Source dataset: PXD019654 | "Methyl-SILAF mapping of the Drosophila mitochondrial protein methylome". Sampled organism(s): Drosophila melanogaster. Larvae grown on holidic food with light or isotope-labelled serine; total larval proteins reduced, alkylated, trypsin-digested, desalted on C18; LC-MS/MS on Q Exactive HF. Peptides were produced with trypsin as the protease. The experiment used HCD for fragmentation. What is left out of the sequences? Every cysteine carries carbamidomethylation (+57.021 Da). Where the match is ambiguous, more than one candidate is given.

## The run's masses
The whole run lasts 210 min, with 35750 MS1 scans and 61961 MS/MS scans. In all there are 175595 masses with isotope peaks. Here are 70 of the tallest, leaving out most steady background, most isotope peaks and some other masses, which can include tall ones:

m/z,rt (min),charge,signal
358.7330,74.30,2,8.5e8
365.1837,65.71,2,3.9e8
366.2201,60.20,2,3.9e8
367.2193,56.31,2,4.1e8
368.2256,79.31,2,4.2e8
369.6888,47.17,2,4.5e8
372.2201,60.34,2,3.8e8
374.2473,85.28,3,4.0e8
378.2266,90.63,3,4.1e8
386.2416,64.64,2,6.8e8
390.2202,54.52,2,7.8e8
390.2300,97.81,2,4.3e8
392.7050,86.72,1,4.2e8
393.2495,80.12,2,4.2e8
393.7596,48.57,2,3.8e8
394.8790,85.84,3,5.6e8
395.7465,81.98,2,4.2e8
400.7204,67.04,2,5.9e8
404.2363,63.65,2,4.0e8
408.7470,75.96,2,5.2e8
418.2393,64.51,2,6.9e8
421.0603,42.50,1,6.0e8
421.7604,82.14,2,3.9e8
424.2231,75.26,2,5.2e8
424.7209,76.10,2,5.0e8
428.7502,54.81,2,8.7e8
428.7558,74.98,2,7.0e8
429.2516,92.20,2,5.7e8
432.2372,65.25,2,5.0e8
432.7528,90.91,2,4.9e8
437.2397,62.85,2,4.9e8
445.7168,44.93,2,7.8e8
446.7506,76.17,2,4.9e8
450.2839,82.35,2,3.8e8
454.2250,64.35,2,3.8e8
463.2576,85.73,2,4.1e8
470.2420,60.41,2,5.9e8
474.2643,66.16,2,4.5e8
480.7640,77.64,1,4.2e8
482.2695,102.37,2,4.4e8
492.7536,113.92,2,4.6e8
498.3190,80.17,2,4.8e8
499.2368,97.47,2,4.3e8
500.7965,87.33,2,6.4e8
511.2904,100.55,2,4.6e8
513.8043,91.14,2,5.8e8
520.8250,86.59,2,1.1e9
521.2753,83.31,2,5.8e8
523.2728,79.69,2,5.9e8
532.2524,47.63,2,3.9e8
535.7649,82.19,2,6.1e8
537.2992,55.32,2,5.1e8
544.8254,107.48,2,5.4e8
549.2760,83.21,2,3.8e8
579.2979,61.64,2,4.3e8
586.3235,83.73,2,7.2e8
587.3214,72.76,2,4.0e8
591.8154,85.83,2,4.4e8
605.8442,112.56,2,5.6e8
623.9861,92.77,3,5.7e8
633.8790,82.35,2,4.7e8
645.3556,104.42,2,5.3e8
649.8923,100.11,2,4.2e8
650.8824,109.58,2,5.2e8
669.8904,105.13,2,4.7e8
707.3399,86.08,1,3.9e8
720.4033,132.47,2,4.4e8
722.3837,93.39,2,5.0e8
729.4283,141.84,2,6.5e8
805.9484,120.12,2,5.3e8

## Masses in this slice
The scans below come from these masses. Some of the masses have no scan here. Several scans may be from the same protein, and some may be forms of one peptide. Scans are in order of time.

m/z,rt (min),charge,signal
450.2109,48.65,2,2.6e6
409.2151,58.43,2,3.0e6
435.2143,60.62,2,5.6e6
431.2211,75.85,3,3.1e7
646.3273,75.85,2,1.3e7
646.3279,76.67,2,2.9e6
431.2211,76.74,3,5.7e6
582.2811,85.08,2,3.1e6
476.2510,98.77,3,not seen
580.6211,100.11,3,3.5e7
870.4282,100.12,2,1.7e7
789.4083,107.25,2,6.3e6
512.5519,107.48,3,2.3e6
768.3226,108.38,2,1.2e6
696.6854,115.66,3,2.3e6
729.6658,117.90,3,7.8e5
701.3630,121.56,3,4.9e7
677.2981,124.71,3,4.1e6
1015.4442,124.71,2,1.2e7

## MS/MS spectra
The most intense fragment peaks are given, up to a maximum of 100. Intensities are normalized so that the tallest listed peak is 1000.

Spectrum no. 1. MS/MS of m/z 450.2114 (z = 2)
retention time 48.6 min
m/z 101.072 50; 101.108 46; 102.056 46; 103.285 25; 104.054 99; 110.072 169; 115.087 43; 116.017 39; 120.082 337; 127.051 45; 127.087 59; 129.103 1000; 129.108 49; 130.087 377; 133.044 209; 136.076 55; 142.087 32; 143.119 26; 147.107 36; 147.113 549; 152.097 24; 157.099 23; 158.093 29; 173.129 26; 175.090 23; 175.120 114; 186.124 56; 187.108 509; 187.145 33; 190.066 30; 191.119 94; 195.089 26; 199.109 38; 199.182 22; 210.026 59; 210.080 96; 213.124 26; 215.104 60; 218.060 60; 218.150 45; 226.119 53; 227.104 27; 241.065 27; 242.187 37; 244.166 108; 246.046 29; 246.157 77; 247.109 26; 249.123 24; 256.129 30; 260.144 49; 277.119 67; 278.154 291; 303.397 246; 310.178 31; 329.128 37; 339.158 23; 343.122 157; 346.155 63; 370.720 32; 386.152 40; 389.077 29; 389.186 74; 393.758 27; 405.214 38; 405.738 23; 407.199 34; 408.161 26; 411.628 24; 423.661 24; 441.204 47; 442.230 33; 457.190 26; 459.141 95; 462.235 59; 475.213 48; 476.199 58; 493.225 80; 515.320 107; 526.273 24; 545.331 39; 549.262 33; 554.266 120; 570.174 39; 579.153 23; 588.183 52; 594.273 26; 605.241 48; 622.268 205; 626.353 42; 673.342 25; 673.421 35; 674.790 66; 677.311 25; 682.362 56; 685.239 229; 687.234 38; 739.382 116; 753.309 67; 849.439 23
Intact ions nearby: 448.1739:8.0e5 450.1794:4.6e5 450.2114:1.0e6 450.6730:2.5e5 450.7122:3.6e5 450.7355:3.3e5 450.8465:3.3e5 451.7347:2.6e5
Labelled peaks: y1-H2O (129.103), y1 (147.113), y1-NH3 (130.087), imm. F (120.082), y2 (278.154), a1 (133.044), b5 (622.268), y4 (554.266), y6 (739.382), imm. M (104.054), b4 (493.225), y3-H2O (389.186), b6 (753.309), b3 (346.155), b2 (218.060), int(GKFE) (462.235), b4-NH3 (476.199), y5 (682.362), y2-H2O (260.144), b4-H2O (475.213), b5-NH3 (605.241), precursor-H2O++ (441.204), imm. E (102.056), imm. K (101.108), int(KFE) (405.214), b3-NH3 (329.128), y3 (407.199), a2 (190.066), int(FEM) (408.161), a5 (594.273)
Best hit: CGKFEMK 99%
From: GH23780p (ND-15, Q7K1C0)

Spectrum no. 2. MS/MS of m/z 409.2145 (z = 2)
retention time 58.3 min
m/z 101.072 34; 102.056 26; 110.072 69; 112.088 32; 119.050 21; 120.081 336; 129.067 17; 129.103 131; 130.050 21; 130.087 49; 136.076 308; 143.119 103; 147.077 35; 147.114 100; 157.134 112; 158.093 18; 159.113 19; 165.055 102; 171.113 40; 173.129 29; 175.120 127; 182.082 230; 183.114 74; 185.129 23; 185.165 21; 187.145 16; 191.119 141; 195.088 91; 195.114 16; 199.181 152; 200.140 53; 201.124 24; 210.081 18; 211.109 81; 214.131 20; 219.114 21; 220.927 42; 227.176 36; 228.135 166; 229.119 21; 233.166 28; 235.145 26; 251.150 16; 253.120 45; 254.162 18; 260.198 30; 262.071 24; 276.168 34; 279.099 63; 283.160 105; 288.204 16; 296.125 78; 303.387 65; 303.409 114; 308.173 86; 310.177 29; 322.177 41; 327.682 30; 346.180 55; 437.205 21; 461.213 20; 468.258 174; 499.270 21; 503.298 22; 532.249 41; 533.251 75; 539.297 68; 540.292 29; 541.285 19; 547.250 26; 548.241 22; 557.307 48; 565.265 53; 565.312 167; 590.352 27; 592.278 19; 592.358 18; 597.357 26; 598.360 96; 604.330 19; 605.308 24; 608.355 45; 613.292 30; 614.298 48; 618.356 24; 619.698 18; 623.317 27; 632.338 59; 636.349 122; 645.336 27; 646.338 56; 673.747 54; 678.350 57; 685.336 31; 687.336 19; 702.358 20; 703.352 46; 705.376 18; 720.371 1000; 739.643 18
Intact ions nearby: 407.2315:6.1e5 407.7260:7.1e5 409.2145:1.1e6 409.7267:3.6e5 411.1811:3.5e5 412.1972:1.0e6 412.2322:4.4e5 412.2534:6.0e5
Labelled peaks: y6 (720.371), imm. Y (136.076), y1 (182.082), int(PRVD) (468.258), b5 (565.312), b6 (636.349), b5++ (283.160), int(PRVDA) (539.297), y2 (253.120), a6 (608.355), imm. R-NH3 (112.088), y5 (623.317), y5-H2O (605.308), y6-H2O (702.358), b2 (195.114)
Best hit: PPRVDAY 80%
From: GH23780p (ND-15, Q7K1C0), if the peptide is right

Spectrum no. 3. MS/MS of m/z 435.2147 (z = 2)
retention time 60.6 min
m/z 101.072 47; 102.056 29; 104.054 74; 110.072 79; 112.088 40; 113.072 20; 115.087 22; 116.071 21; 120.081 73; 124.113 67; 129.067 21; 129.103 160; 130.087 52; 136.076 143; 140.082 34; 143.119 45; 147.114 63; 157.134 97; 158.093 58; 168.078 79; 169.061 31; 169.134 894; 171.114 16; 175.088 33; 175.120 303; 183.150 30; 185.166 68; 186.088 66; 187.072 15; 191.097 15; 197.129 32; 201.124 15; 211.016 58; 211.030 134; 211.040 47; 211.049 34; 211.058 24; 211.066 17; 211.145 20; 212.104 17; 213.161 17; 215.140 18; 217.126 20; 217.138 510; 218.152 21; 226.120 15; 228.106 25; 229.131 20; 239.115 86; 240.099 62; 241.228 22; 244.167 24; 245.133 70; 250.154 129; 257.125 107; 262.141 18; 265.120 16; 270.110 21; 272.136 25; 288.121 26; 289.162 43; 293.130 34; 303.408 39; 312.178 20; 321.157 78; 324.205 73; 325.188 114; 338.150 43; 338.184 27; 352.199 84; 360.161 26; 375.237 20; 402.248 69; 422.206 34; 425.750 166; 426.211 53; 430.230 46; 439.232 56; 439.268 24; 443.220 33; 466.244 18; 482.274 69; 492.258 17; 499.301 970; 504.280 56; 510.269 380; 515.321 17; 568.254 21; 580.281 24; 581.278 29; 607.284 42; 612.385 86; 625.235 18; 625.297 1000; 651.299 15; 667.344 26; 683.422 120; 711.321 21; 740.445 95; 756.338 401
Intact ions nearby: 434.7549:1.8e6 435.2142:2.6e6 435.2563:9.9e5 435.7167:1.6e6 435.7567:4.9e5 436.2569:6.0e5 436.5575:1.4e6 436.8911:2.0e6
Labelled peaks: y5 (625.297), a2 (217.138), y6 (756.338), y4 (510.269), y1 (175.120), imm. Y (136.076), y2-NH3 (321.157), imm. M (104.054), b2 (245.133), y1-NH3 (158.093), y3 (439.232), precursor-H2O++ (426.211), y5-H2O (607.284), imm. R-NH3 (112.088), y3-NH3 (422.206), y2 (338.184), b3 (360.161), int(DAT) (288.121), int(DAT-H2O) (270.110), y4-H2O (492.258)
Best hit: LMDATYR 99%
From: Mitochondrial fission process protein 1 (bs13c01.y1, Q9VX02)

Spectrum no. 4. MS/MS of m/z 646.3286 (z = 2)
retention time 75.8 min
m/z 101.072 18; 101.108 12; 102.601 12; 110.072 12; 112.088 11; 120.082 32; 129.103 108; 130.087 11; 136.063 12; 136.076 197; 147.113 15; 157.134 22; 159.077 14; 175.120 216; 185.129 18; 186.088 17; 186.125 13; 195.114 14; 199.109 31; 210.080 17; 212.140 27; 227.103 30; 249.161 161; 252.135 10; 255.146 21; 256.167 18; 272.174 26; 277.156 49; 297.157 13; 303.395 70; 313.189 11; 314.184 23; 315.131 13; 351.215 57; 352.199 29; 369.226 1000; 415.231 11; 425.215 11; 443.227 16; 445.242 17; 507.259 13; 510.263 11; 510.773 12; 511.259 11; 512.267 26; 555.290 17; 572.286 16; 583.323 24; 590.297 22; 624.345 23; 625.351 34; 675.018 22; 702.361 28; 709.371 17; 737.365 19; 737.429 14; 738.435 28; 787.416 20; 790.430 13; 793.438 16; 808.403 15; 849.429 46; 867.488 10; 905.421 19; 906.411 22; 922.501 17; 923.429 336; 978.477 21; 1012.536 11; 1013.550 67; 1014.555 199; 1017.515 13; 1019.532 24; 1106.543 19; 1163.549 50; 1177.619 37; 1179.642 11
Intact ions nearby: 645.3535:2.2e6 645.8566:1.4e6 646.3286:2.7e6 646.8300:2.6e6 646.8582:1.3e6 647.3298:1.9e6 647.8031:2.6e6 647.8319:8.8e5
Labelled peaks: y3 (369.226), b8 (923.429), y1 (175.120), y3-H2O (351.215), y10 (1163.549), y7 (849.429), imm. F (120.082), y3-NH3 (352.199), y6 (702.361), y2 (272.174), b3 (314.184), b5 (590.297), b8-NH3 (906.411), y2-NH3 (255.146), y8 (978.477), b6 (737.365), b8-H2O (905.421), imm. Q (101.072), int(GQ) (186.088), a6 (709.371), y5 (555.290), b5-H2O (572.286), b4 (443.227), b7 (808.403), int(PP) (195.114), b3-NH3 (297.157), b2 (186.125), int(GQE) (315.131), a1 (101.108), imm. R-NH3 (112.088), y7++ (425.215), a4 (415.231)
Best hit: KGQEFFADPPR 99%
From: GH23780p (ND-15, Q7K1C0)

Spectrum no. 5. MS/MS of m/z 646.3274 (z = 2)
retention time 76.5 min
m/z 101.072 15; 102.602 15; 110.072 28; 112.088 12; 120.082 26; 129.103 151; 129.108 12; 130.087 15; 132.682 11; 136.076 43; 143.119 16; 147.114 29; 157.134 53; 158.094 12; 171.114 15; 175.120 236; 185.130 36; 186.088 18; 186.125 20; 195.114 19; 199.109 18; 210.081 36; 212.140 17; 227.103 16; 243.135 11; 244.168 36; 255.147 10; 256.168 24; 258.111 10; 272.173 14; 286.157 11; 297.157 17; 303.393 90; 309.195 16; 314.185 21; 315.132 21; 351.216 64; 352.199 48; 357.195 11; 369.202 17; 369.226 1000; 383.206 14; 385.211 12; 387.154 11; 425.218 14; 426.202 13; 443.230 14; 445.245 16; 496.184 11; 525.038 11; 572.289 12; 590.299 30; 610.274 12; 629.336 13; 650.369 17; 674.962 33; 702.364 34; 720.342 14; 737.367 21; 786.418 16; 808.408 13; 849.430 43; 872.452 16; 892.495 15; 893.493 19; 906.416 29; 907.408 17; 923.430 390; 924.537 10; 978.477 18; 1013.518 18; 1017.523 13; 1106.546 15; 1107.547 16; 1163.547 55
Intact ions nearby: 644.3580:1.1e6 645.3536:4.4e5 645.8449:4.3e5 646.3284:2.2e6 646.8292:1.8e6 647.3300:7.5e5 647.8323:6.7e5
The same precursor as scan 4. Shared peaks include scan 4's y1, y2, y3, y6, y7, y7++, y8 and y10.
Labelled peaks: y3 (369.226), b8 (923.430), y1 (175.120), y3-H2O (351.216), y10 (1163.547), y3-NH3 (352.199), y7 (849.430), y6 (702.364), b5 (590.299), b8-NH3 (906.416), imm. F (120.082), int(GQE) (315.132), b3 (314.185), b6 (737.367), b2 (186.125), int(PP) (195.114), y8 (978.477), int(GQ) (186.088), b3-NH3 (297.157), y9 isotope (1107.547), y9 (1106.546), imm. Q (101.072), b4 (443.230), b6-NH3 (720.342), y2 (272.173), y7++ (425.218), b4-NH3 (426.202), b7 (808.408), y1-NH3 (158.094), imm. R-NH3 (112.088), b5-H2O (572.289), int(QE) (258.111), y2-NH3 (255.147)
Best hit: KGQEFFADPPR 99%
From: GH23780p (ND-15, Q7K1C0)

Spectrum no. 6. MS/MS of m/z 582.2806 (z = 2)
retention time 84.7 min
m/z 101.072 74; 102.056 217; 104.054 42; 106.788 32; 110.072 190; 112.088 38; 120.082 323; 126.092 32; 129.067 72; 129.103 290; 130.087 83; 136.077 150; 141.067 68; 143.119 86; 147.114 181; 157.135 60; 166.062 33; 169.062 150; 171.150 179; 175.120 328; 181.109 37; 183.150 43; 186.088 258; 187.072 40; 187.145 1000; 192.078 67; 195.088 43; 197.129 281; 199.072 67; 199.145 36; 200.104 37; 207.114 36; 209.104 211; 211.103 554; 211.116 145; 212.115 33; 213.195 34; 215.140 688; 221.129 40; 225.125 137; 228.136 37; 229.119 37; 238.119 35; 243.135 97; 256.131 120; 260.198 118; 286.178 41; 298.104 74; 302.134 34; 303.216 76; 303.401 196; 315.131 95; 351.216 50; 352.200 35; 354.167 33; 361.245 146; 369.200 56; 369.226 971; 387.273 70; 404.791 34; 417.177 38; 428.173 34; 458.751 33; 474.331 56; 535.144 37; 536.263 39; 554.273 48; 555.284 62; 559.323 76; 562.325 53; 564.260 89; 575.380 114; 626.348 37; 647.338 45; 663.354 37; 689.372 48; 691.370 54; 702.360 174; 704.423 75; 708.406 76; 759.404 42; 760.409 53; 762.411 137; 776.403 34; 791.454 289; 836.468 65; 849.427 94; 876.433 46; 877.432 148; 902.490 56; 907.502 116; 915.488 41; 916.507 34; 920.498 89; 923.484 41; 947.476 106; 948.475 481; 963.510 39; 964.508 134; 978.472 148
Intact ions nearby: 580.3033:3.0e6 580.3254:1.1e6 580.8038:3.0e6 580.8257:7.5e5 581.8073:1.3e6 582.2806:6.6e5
Compared with scan 5, this peptide measures about 128.09 Da lighter. The peaks in common include that scan's y1, y3, y6, y7 and y8. Shifted by that mass: scan 5's b3 to 186.088 (b2 here), b4 to 315.131 (b3 here).
Labelled peaks: y3 (369.226), y1 (175.120), imm. F (120.082), b2 (186.088), imm. E (102.056), y6 (702.360), b2-NH3 (169.062), y8 (978.472), b3 (315.131), y7 (849.427), b3-NH3 (298.104), imm. Q (101.072), y3-H2O (351.216), imm. R-NH3 (112.088), y3-NH3 (352.200)
Best hit: GQEFFADPPR 99%
From: GH23780p (ND-15, Q7K1C0)

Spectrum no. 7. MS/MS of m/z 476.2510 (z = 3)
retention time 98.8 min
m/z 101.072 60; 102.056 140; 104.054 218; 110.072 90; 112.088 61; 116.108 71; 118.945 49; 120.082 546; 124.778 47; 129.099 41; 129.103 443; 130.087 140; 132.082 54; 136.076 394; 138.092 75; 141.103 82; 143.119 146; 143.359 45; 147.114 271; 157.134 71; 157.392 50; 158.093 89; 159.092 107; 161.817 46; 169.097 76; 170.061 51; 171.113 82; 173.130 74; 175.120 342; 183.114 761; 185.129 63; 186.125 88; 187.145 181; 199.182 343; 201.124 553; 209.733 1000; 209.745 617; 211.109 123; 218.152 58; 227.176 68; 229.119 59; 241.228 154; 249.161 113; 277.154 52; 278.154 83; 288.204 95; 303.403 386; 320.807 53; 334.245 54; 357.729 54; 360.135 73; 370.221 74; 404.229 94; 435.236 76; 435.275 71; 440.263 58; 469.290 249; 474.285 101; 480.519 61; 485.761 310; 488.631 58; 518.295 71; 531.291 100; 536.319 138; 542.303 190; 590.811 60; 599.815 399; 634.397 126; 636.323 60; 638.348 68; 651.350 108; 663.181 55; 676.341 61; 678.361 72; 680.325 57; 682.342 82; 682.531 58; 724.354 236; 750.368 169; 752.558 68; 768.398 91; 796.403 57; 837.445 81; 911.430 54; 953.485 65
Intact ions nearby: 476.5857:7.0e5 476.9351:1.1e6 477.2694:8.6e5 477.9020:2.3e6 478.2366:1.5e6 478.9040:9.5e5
Labelled peaks: a2 (201.124), imm. F (120.082), y9++ (599.815), imm. Y (136.076), y1 (175.120), y7++ (485.761), y8++ (542.303), a1 (102.056), y4 (536.319), b2-H2O (211.109), y5 (651.350), y2 (288.204), y6++ (404.229), y1-NH3 (158.093), y3 (435.275), y7-NH3 (953.485), imm. R-NH3 (112.088), y9-H2O++ (590.811), b2 (229.119)
Best hit: EVDIYRDTFIR 99%
From: Mitochondrial fission process protein 1 (bs13c01.y1, Q9VX02)

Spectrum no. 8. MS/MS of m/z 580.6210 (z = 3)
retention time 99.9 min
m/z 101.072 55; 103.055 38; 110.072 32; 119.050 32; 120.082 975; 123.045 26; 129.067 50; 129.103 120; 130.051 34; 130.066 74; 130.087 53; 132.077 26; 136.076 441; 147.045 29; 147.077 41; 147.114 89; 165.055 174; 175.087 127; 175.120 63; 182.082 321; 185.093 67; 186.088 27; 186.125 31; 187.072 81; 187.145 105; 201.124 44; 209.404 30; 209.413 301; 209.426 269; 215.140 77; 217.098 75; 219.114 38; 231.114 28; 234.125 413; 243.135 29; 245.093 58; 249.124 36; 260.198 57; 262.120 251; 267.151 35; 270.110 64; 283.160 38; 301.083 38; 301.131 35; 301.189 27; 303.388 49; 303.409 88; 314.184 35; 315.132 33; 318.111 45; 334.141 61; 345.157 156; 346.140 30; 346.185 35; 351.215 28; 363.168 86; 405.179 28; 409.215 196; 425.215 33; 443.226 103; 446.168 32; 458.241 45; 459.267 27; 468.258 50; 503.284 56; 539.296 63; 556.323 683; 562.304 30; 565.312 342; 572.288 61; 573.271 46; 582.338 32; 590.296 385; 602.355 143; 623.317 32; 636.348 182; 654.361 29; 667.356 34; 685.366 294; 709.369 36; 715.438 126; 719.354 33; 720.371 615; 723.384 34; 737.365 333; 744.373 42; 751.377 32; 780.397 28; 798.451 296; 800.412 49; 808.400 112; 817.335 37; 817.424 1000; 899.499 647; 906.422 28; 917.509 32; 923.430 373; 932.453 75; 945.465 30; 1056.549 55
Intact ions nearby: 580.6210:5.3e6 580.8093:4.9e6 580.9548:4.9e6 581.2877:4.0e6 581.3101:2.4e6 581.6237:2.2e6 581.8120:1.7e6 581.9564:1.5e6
Against scan 4, the neutral mass is about 448.20 Da heavier. Recurring here: that scan's b2, b3, b4, b5, b6, b7 and b8. Shifted by that mass: that scan's y1 to 623.317 (y5 here), y2 to 720.371 (y6 here), y3 to 817.424 (y7 here).
Labelled peaks: y7 (817.424), imm. F (120.082), y6 (720.371), imm. Y (136.076), b5 (590.296), b8 (923.430), int(PPRVD) (565.312), b6 (737.365), y1 (182.082), y7++ (409.215), int(PPRVDA) (636.348), b7 (808.400), b4 (443.226), int(AD) (187.072), y8 (932.453), int(PRVDA) (539.296), b5-H2O (572.288), int(FAD) (334.141), imm. Q (101.072), int(PRVD) (468.258), b5-NH3 (573.271), b13++ (744.373), int(FA) (219.114), a6 (709.369), b3 (314.184), b4-H2O (425.215), int(GQE) (315.132), b6-H2O (719.354), y5 (623.317), b2 (186.125), a5 (562.304), int(PPR) (351.215), int(QEF) (405.179), int(GQ) (186.088)
Best hit: KGQEFFADPPRVDAY 99%
From: GH23780p (ND-15, Q7K1C0)
Likely co-fragmented peptide: NFTLEPLGNR [z=2] - y1 (175.120), b2 (262.120), y3 (346.185), b3 (363.168), y4 (459.267), y5 (556.323), y6 (685.366), y7 (798.451), y8 (899.499)

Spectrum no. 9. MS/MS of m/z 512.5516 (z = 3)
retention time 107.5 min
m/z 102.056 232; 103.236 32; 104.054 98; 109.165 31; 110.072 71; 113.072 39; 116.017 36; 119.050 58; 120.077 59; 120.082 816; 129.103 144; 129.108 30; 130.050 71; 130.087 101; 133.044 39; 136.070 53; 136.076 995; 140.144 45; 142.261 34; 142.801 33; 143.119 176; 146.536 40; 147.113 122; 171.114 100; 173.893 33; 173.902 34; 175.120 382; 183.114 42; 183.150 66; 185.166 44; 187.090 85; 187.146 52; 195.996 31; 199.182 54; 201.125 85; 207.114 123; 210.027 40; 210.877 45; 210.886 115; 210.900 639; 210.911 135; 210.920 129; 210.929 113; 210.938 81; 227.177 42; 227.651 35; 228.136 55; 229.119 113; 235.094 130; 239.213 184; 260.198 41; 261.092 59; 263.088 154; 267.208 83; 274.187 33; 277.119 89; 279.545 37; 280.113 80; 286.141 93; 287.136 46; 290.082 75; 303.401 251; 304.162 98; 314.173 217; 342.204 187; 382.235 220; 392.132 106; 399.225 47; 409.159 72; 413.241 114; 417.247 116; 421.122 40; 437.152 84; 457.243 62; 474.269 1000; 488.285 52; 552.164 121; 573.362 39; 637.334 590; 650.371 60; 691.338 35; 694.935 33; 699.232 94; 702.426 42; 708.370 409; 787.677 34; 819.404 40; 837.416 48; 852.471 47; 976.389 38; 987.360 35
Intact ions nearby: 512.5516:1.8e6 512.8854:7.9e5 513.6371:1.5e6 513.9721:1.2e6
Labelled peaks: y4 (474.269), imm. Y (136.076), imm. F (120.082), y5 (637.334), y6 (708.370), y1 (175.120), imm. E (102.056), int(GL-CO) (143.119), b2 (263.088), a2 (235.094), b4 (552.164), y3 (417.247), b3 (392.132), int(GL) (171.114), imm. M (104.054), y2 (304.162), b5 (699.232), int(FE) (277.119), int(ECF) (437.152), int(EC) (290.082), y4-NH3 (457.243), int(ME) (261.092), y7 (837.416), y2-NH3 (287.136), int(MEC) (421.122), y7-H2O (819.404), imm. C(cam) (133.044), y6-NH3 (691.338)
Best hit: MMECFEAYGLER 99%
From: GH23780p (ND-15, Q7K1C0)

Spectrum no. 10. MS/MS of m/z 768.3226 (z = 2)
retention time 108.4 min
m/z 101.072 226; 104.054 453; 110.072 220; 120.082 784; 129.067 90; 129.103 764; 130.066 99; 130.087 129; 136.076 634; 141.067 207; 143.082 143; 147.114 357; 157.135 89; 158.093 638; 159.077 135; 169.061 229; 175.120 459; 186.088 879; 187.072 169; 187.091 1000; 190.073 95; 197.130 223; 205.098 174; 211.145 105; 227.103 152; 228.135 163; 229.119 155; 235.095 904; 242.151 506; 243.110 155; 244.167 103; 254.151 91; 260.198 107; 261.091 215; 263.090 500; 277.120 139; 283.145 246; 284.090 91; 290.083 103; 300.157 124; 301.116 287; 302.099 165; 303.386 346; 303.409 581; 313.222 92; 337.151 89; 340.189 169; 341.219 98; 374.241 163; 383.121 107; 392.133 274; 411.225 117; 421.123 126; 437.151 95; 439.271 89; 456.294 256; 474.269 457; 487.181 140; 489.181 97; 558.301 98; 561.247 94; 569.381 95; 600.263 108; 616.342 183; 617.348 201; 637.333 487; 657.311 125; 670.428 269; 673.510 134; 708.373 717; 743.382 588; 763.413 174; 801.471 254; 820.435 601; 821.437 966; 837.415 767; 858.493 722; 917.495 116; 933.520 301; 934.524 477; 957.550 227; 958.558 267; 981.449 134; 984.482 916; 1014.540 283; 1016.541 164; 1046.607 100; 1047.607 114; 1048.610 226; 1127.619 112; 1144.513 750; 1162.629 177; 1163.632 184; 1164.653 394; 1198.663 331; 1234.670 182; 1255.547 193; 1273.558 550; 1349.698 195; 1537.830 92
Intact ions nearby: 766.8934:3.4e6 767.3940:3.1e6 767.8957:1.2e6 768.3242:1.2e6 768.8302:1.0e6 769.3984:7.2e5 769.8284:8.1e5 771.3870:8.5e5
Same neutral mass as scan 9, in a different charge state. Shared peaks include scan 9's b2, b3, y1, y4, y5, y6 and y7.
Labelled peaks: y8 (984.482), a2 (235.095), imm. F (120.082), y7 (837.415), y9 (1144.513), y6 (708.373), y1-NH3 (158.093), imm. Y (136.076), y10 (1273.558), b2 (263.090), y5 (637.333), y1 (175.120), y4 (474.269), imm. M (104.054), b3 (392.133), y10-H2O (1255.547), int(MEC) (421.123), int(GLE) (300.157), int(ECF) (437.151)
Best hit: MMECFEAYGLER 99%
From: GH23780p (ND-15, Q7K1C0)

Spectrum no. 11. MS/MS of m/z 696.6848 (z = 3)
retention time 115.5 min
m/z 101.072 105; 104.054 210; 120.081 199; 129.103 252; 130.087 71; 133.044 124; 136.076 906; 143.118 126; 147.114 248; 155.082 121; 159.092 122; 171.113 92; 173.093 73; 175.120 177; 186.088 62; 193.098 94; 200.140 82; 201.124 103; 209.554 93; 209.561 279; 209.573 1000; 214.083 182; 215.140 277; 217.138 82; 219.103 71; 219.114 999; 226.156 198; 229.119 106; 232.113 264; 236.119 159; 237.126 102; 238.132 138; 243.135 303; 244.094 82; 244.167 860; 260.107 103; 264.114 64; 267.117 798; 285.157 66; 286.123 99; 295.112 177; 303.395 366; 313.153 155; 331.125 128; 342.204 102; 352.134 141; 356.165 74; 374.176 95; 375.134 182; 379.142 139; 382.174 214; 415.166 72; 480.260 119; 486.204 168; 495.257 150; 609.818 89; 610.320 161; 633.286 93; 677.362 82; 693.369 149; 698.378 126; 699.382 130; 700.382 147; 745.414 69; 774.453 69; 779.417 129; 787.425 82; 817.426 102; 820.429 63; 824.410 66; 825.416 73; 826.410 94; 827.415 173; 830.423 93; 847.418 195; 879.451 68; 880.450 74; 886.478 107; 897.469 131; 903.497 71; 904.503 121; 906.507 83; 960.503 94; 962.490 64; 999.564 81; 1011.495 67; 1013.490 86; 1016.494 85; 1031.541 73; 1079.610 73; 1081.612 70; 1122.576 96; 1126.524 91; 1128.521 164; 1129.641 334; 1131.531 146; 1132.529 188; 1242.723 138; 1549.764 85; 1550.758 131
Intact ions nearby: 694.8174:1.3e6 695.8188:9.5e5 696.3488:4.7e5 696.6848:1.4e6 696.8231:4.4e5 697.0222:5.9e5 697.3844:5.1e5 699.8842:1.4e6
Labelled peaks: imm. Y (136.076), y2 (244.167), a2 (267.117), y10 (1129.641), y1-H2O (129.103), y1 (147.114), imm. M (104.054), imm. F (120.081), y2-H2O (226.156), b2 (295.112), b3 (352.134), y11 (1242.723), int(SNE) (331.125), y1-NH3 (130.087), y17++ (962.490)
Best hit: YMGYSNEIGESFRPLVPK at M+1 80%; YMGYSN[+0.9840]EIGESFRPLVPK 5%
A deamidated peptide is hard to tell from a heavier isotope of the unmodified one.
From: Mitochondrial fission process protein 1 (bs13c01.y1, Q9VX02)

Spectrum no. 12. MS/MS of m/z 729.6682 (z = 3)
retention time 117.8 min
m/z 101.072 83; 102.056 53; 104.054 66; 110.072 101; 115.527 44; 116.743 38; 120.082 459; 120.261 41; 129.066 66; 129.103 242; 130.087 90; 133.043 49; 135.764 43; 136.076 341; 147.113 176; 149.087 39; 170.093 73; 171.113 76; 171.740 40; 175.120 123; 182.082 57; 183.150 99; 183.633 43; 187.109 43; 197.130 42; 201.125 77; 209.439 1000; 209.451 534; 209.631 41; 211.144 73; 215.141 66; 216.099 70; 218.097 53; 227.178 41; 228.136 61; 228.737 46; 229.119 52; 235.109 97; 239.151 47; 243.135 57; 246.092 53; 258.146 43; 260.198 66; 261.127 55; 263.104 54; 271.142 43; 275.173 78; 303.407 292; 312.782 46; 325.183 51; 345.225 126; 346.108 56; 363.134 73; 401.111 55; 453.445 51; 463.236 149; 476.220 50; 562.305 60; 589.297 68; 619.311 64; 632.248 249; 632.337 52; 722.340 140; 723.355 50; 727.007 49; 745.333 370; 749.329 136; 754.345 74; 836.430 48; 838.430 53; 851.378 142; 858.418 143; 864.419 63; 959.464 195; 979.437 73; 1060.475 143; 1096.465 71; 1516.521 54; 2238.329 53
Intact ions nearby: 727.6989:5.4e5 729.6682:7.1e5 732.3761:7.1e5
Labelled peaks: imm. F (120.082), b6 (745.333), b5 (632.248), y1-H2O (129.103), y1 (147.113), y4 (463.236), b7 (858.418), b9 (1060.475), y7 (851.378), y6 (722.340), y1-NH3 (130.087), imm. Q (101.072), y2 (275.173), y8 (979.437), imm. M (104.054), y5 (562.305), imm. E (102.056), imm. C(cam) (133.043), y2-NH3 (258.146)
Best hit: RECADLISDFQECVGMQK at M+1 99%
From: GH23780p (ND-15, Q7K1C0)

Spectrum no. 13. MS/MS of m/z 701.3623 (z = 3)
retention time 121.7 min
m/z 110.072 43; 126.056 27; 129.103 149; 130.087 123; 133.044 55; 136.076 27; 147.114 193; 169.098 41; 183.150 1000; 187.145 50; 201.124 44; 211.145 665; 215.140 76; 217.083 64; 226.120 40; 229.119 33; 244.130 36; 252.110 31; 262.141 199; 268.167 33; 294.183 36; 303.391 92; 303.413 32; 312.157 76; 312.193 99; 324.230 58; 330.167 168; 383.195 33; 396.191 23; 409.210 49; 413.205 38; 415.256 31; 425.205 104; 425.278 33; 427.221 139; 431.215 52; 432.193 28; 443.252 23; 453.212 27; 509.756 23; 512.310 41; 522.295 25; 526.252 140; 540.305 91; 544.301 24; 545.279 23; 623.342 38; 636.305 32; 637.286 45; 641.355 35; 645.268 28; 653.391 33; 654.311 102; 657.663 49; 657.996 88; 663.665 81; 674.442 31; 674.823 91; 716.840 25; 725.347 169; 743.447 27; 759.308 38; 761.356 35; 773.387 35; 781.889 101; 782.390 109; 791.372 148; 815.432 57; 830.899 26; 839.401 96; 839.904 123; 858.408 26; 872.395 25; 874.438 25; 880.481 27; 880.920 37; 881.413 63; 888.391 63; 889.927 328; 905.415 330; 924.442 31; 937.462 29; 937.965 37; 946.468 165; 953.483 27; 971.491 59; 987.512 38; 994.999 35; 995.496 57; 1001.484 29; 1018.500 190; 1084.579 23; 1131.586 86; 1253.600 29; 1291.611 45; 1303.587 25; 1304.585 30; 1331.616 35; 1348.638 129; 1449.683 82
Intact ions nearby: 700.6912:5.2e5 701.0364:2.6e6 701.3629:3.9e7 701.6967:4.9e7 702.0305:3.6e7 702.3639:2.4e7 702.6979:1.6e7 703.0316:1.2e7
Labelled peaks: a2 (183.150), b2 (211.145), y7 (905.415), y15++ (889.927), y2 (262.141), y1 (147.114), y8 (1018.500), y12++ (725.347), int(LTD) (330.167), y16++ (946.468), y1-H2O (129.103), y6 (791.372), y4 (526.252), int(PLTD) (427.221), y11 (1348.638), y14++ isotope (839.904), y1-NH3 (130.087), y13++ isotope (782.390), y3 (425.205), y5 (654.311), y13++ (781.889), int(PLT) (312.193), y14++ (839.401), y11++ (674.823), b5 (540.305), y9 (1131.586), y12 (1449.683), y17+++ (663.665), int(LT) (215.140), int(LTD-H2O) (312.157), int(TD) (217.083), y15-NH3++ (881.413), y7-NH3 (888.391), b9 (971.491), b3 (324.230), y17++ isotope (995.496), imm. C(cam) (133.044), int(TDLT) (431.215), int(LT-CO) (187.145), y5-NH3 (637.286), y10 (1291.611), int(DL-CO) (201.124), imm. H (110.072), a5 (512.310), y16-H2O++ isotope (937.965), y15-H2O++ (880.920), int(PLT-H2O) (294.183), y2-H2O (244.130), int(PLTDLT) (641.355), y17++ (994.999), y11-NH3 (1331.616), int(DL) (229.119), b4 (425.278), b6 (653.391), y5-H2O (636.305), int(NH) (252.110), y16-H2O++ (937.462), int(LTGC) (432.193), imm. Y (136.076), b9-H2O (953.483), y7++ (453.212), y12-NH3++ (716.840), b5-H2O (522.295), int(LTDL) (443.252), y8++ (509.756), b10 (1084.579), y6++ (396.191)
Best hit: LPLTDLTGCLINHQTYDK 99%
From: GH23780p (ND-15, Q7K1C0)

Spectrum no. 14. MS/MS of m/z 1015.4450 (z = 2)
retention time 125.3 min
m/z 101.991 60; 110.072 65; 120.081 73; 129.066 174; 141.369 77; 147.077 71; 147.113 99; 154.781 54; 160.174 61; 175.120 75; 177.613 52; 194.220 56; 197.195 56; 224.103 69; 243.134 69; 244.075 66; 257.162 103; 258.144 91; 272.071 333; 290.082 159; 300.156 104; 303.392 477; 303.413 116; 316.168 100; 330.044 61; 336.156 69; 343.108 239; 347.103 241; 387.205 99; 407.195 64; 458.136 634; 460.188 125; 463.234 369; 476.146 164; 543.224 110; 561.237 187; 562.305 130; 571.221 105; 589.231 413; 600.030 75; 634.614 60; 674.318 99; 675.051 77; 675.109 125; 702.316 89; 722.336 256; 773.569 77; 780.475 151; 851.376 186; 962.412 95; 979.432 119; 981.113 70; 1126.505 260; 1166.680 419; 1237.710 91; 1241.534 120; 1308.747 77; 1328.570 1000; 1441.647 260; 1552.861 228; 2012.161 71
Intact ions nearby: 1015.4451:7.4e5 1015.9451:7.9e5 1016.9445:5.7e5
Labelled peaks: y11 (1328.570), b4-H2O (458.136), b5 (589.231), y4 (463.234), b2-H2O (272.071), y9 (1126.505), y12 (1441.647), y6 (722.336), int(CAD) (347.103), b3-H2O (343.108), a5 (561.237), y7 (851.376), b4 (476.146), b2 (290.082), y5 (562.305), int(CADL) (460.188), y10 (1241.534), y8 (979.432), b5-H2O (571.221), int(ADL) (300.156), y2-H2O (257.162), y1 (147.113), a6 (674.318), y8-NH3 (962.412), y2-NH3 (258.144), b6 (702.316), imm. F (120.081)
Best hit: ECADLISDFQECVGMQK 99%
From: GH23780p (ND-15, Q7K1C0)

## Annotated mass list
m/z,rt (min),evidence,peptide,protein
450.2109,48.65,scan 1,CGKFEMK,ND-15
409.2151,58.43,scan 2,PPRVDAY (uncertain),"ND-15, if the peptide is right"
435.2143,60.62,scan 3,LMDATYR,bs13c01.y1
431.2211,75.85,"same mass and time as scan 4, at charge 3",KGQEFFADPPR,ND-15
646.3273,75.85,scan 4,KGQEFFADPPR,ND-15
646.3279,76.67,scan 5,KGQEFFADPPR,ND-15
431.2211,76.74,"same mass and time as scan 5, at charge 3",KGQEFFADPPR,ND-15
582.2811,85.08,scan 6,GQEFFADPPR,ND-15
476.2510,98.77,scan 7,EVDIYRDTFIR,bs13c01.y1
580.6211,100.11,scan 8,KGQEFFADPPRVDAY,ND-15
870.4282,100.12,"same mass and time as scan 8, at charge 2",KGQEFFADPPRVDAY,ND-15
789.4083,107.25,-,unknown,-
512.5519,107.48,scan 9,MMECFEAYGLER,ND-15
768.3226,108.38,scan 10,MMECFEAYGLER,ND-15
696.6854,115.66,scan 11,YMGYSNEIGESFRPLVPK at M+1 (uncertain),bs13c01.y1
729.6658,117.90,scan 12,RECADLISDFQECVGMQK at M+1,ND-15
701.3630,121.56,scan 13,LPLTDLTGCLINHQTYDK,ND-15
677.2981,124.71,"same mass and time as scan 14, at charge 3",ECADLISDFQECVGMQK,ND-15
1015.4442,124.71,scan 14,ECADLISDFQECVGMQK,ND-15

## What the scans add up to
- Scans 1, 4, 5, 6, 8, 9, 10, 12, 13 and 14: 8 peptides of GH23780p (ND-15, Q7K1C0). These scans cover residues 9-45, 48-65 and 87-101 of its 101 residues. Scan 2 may belong here too.
- Scans 3, 7 and 11: 3 peptides of Mitochondrial fission process protein 1 (bs13c01.y1, Q9VX02). These scans cover residues 23-51 and 154-160 of its 164 residues.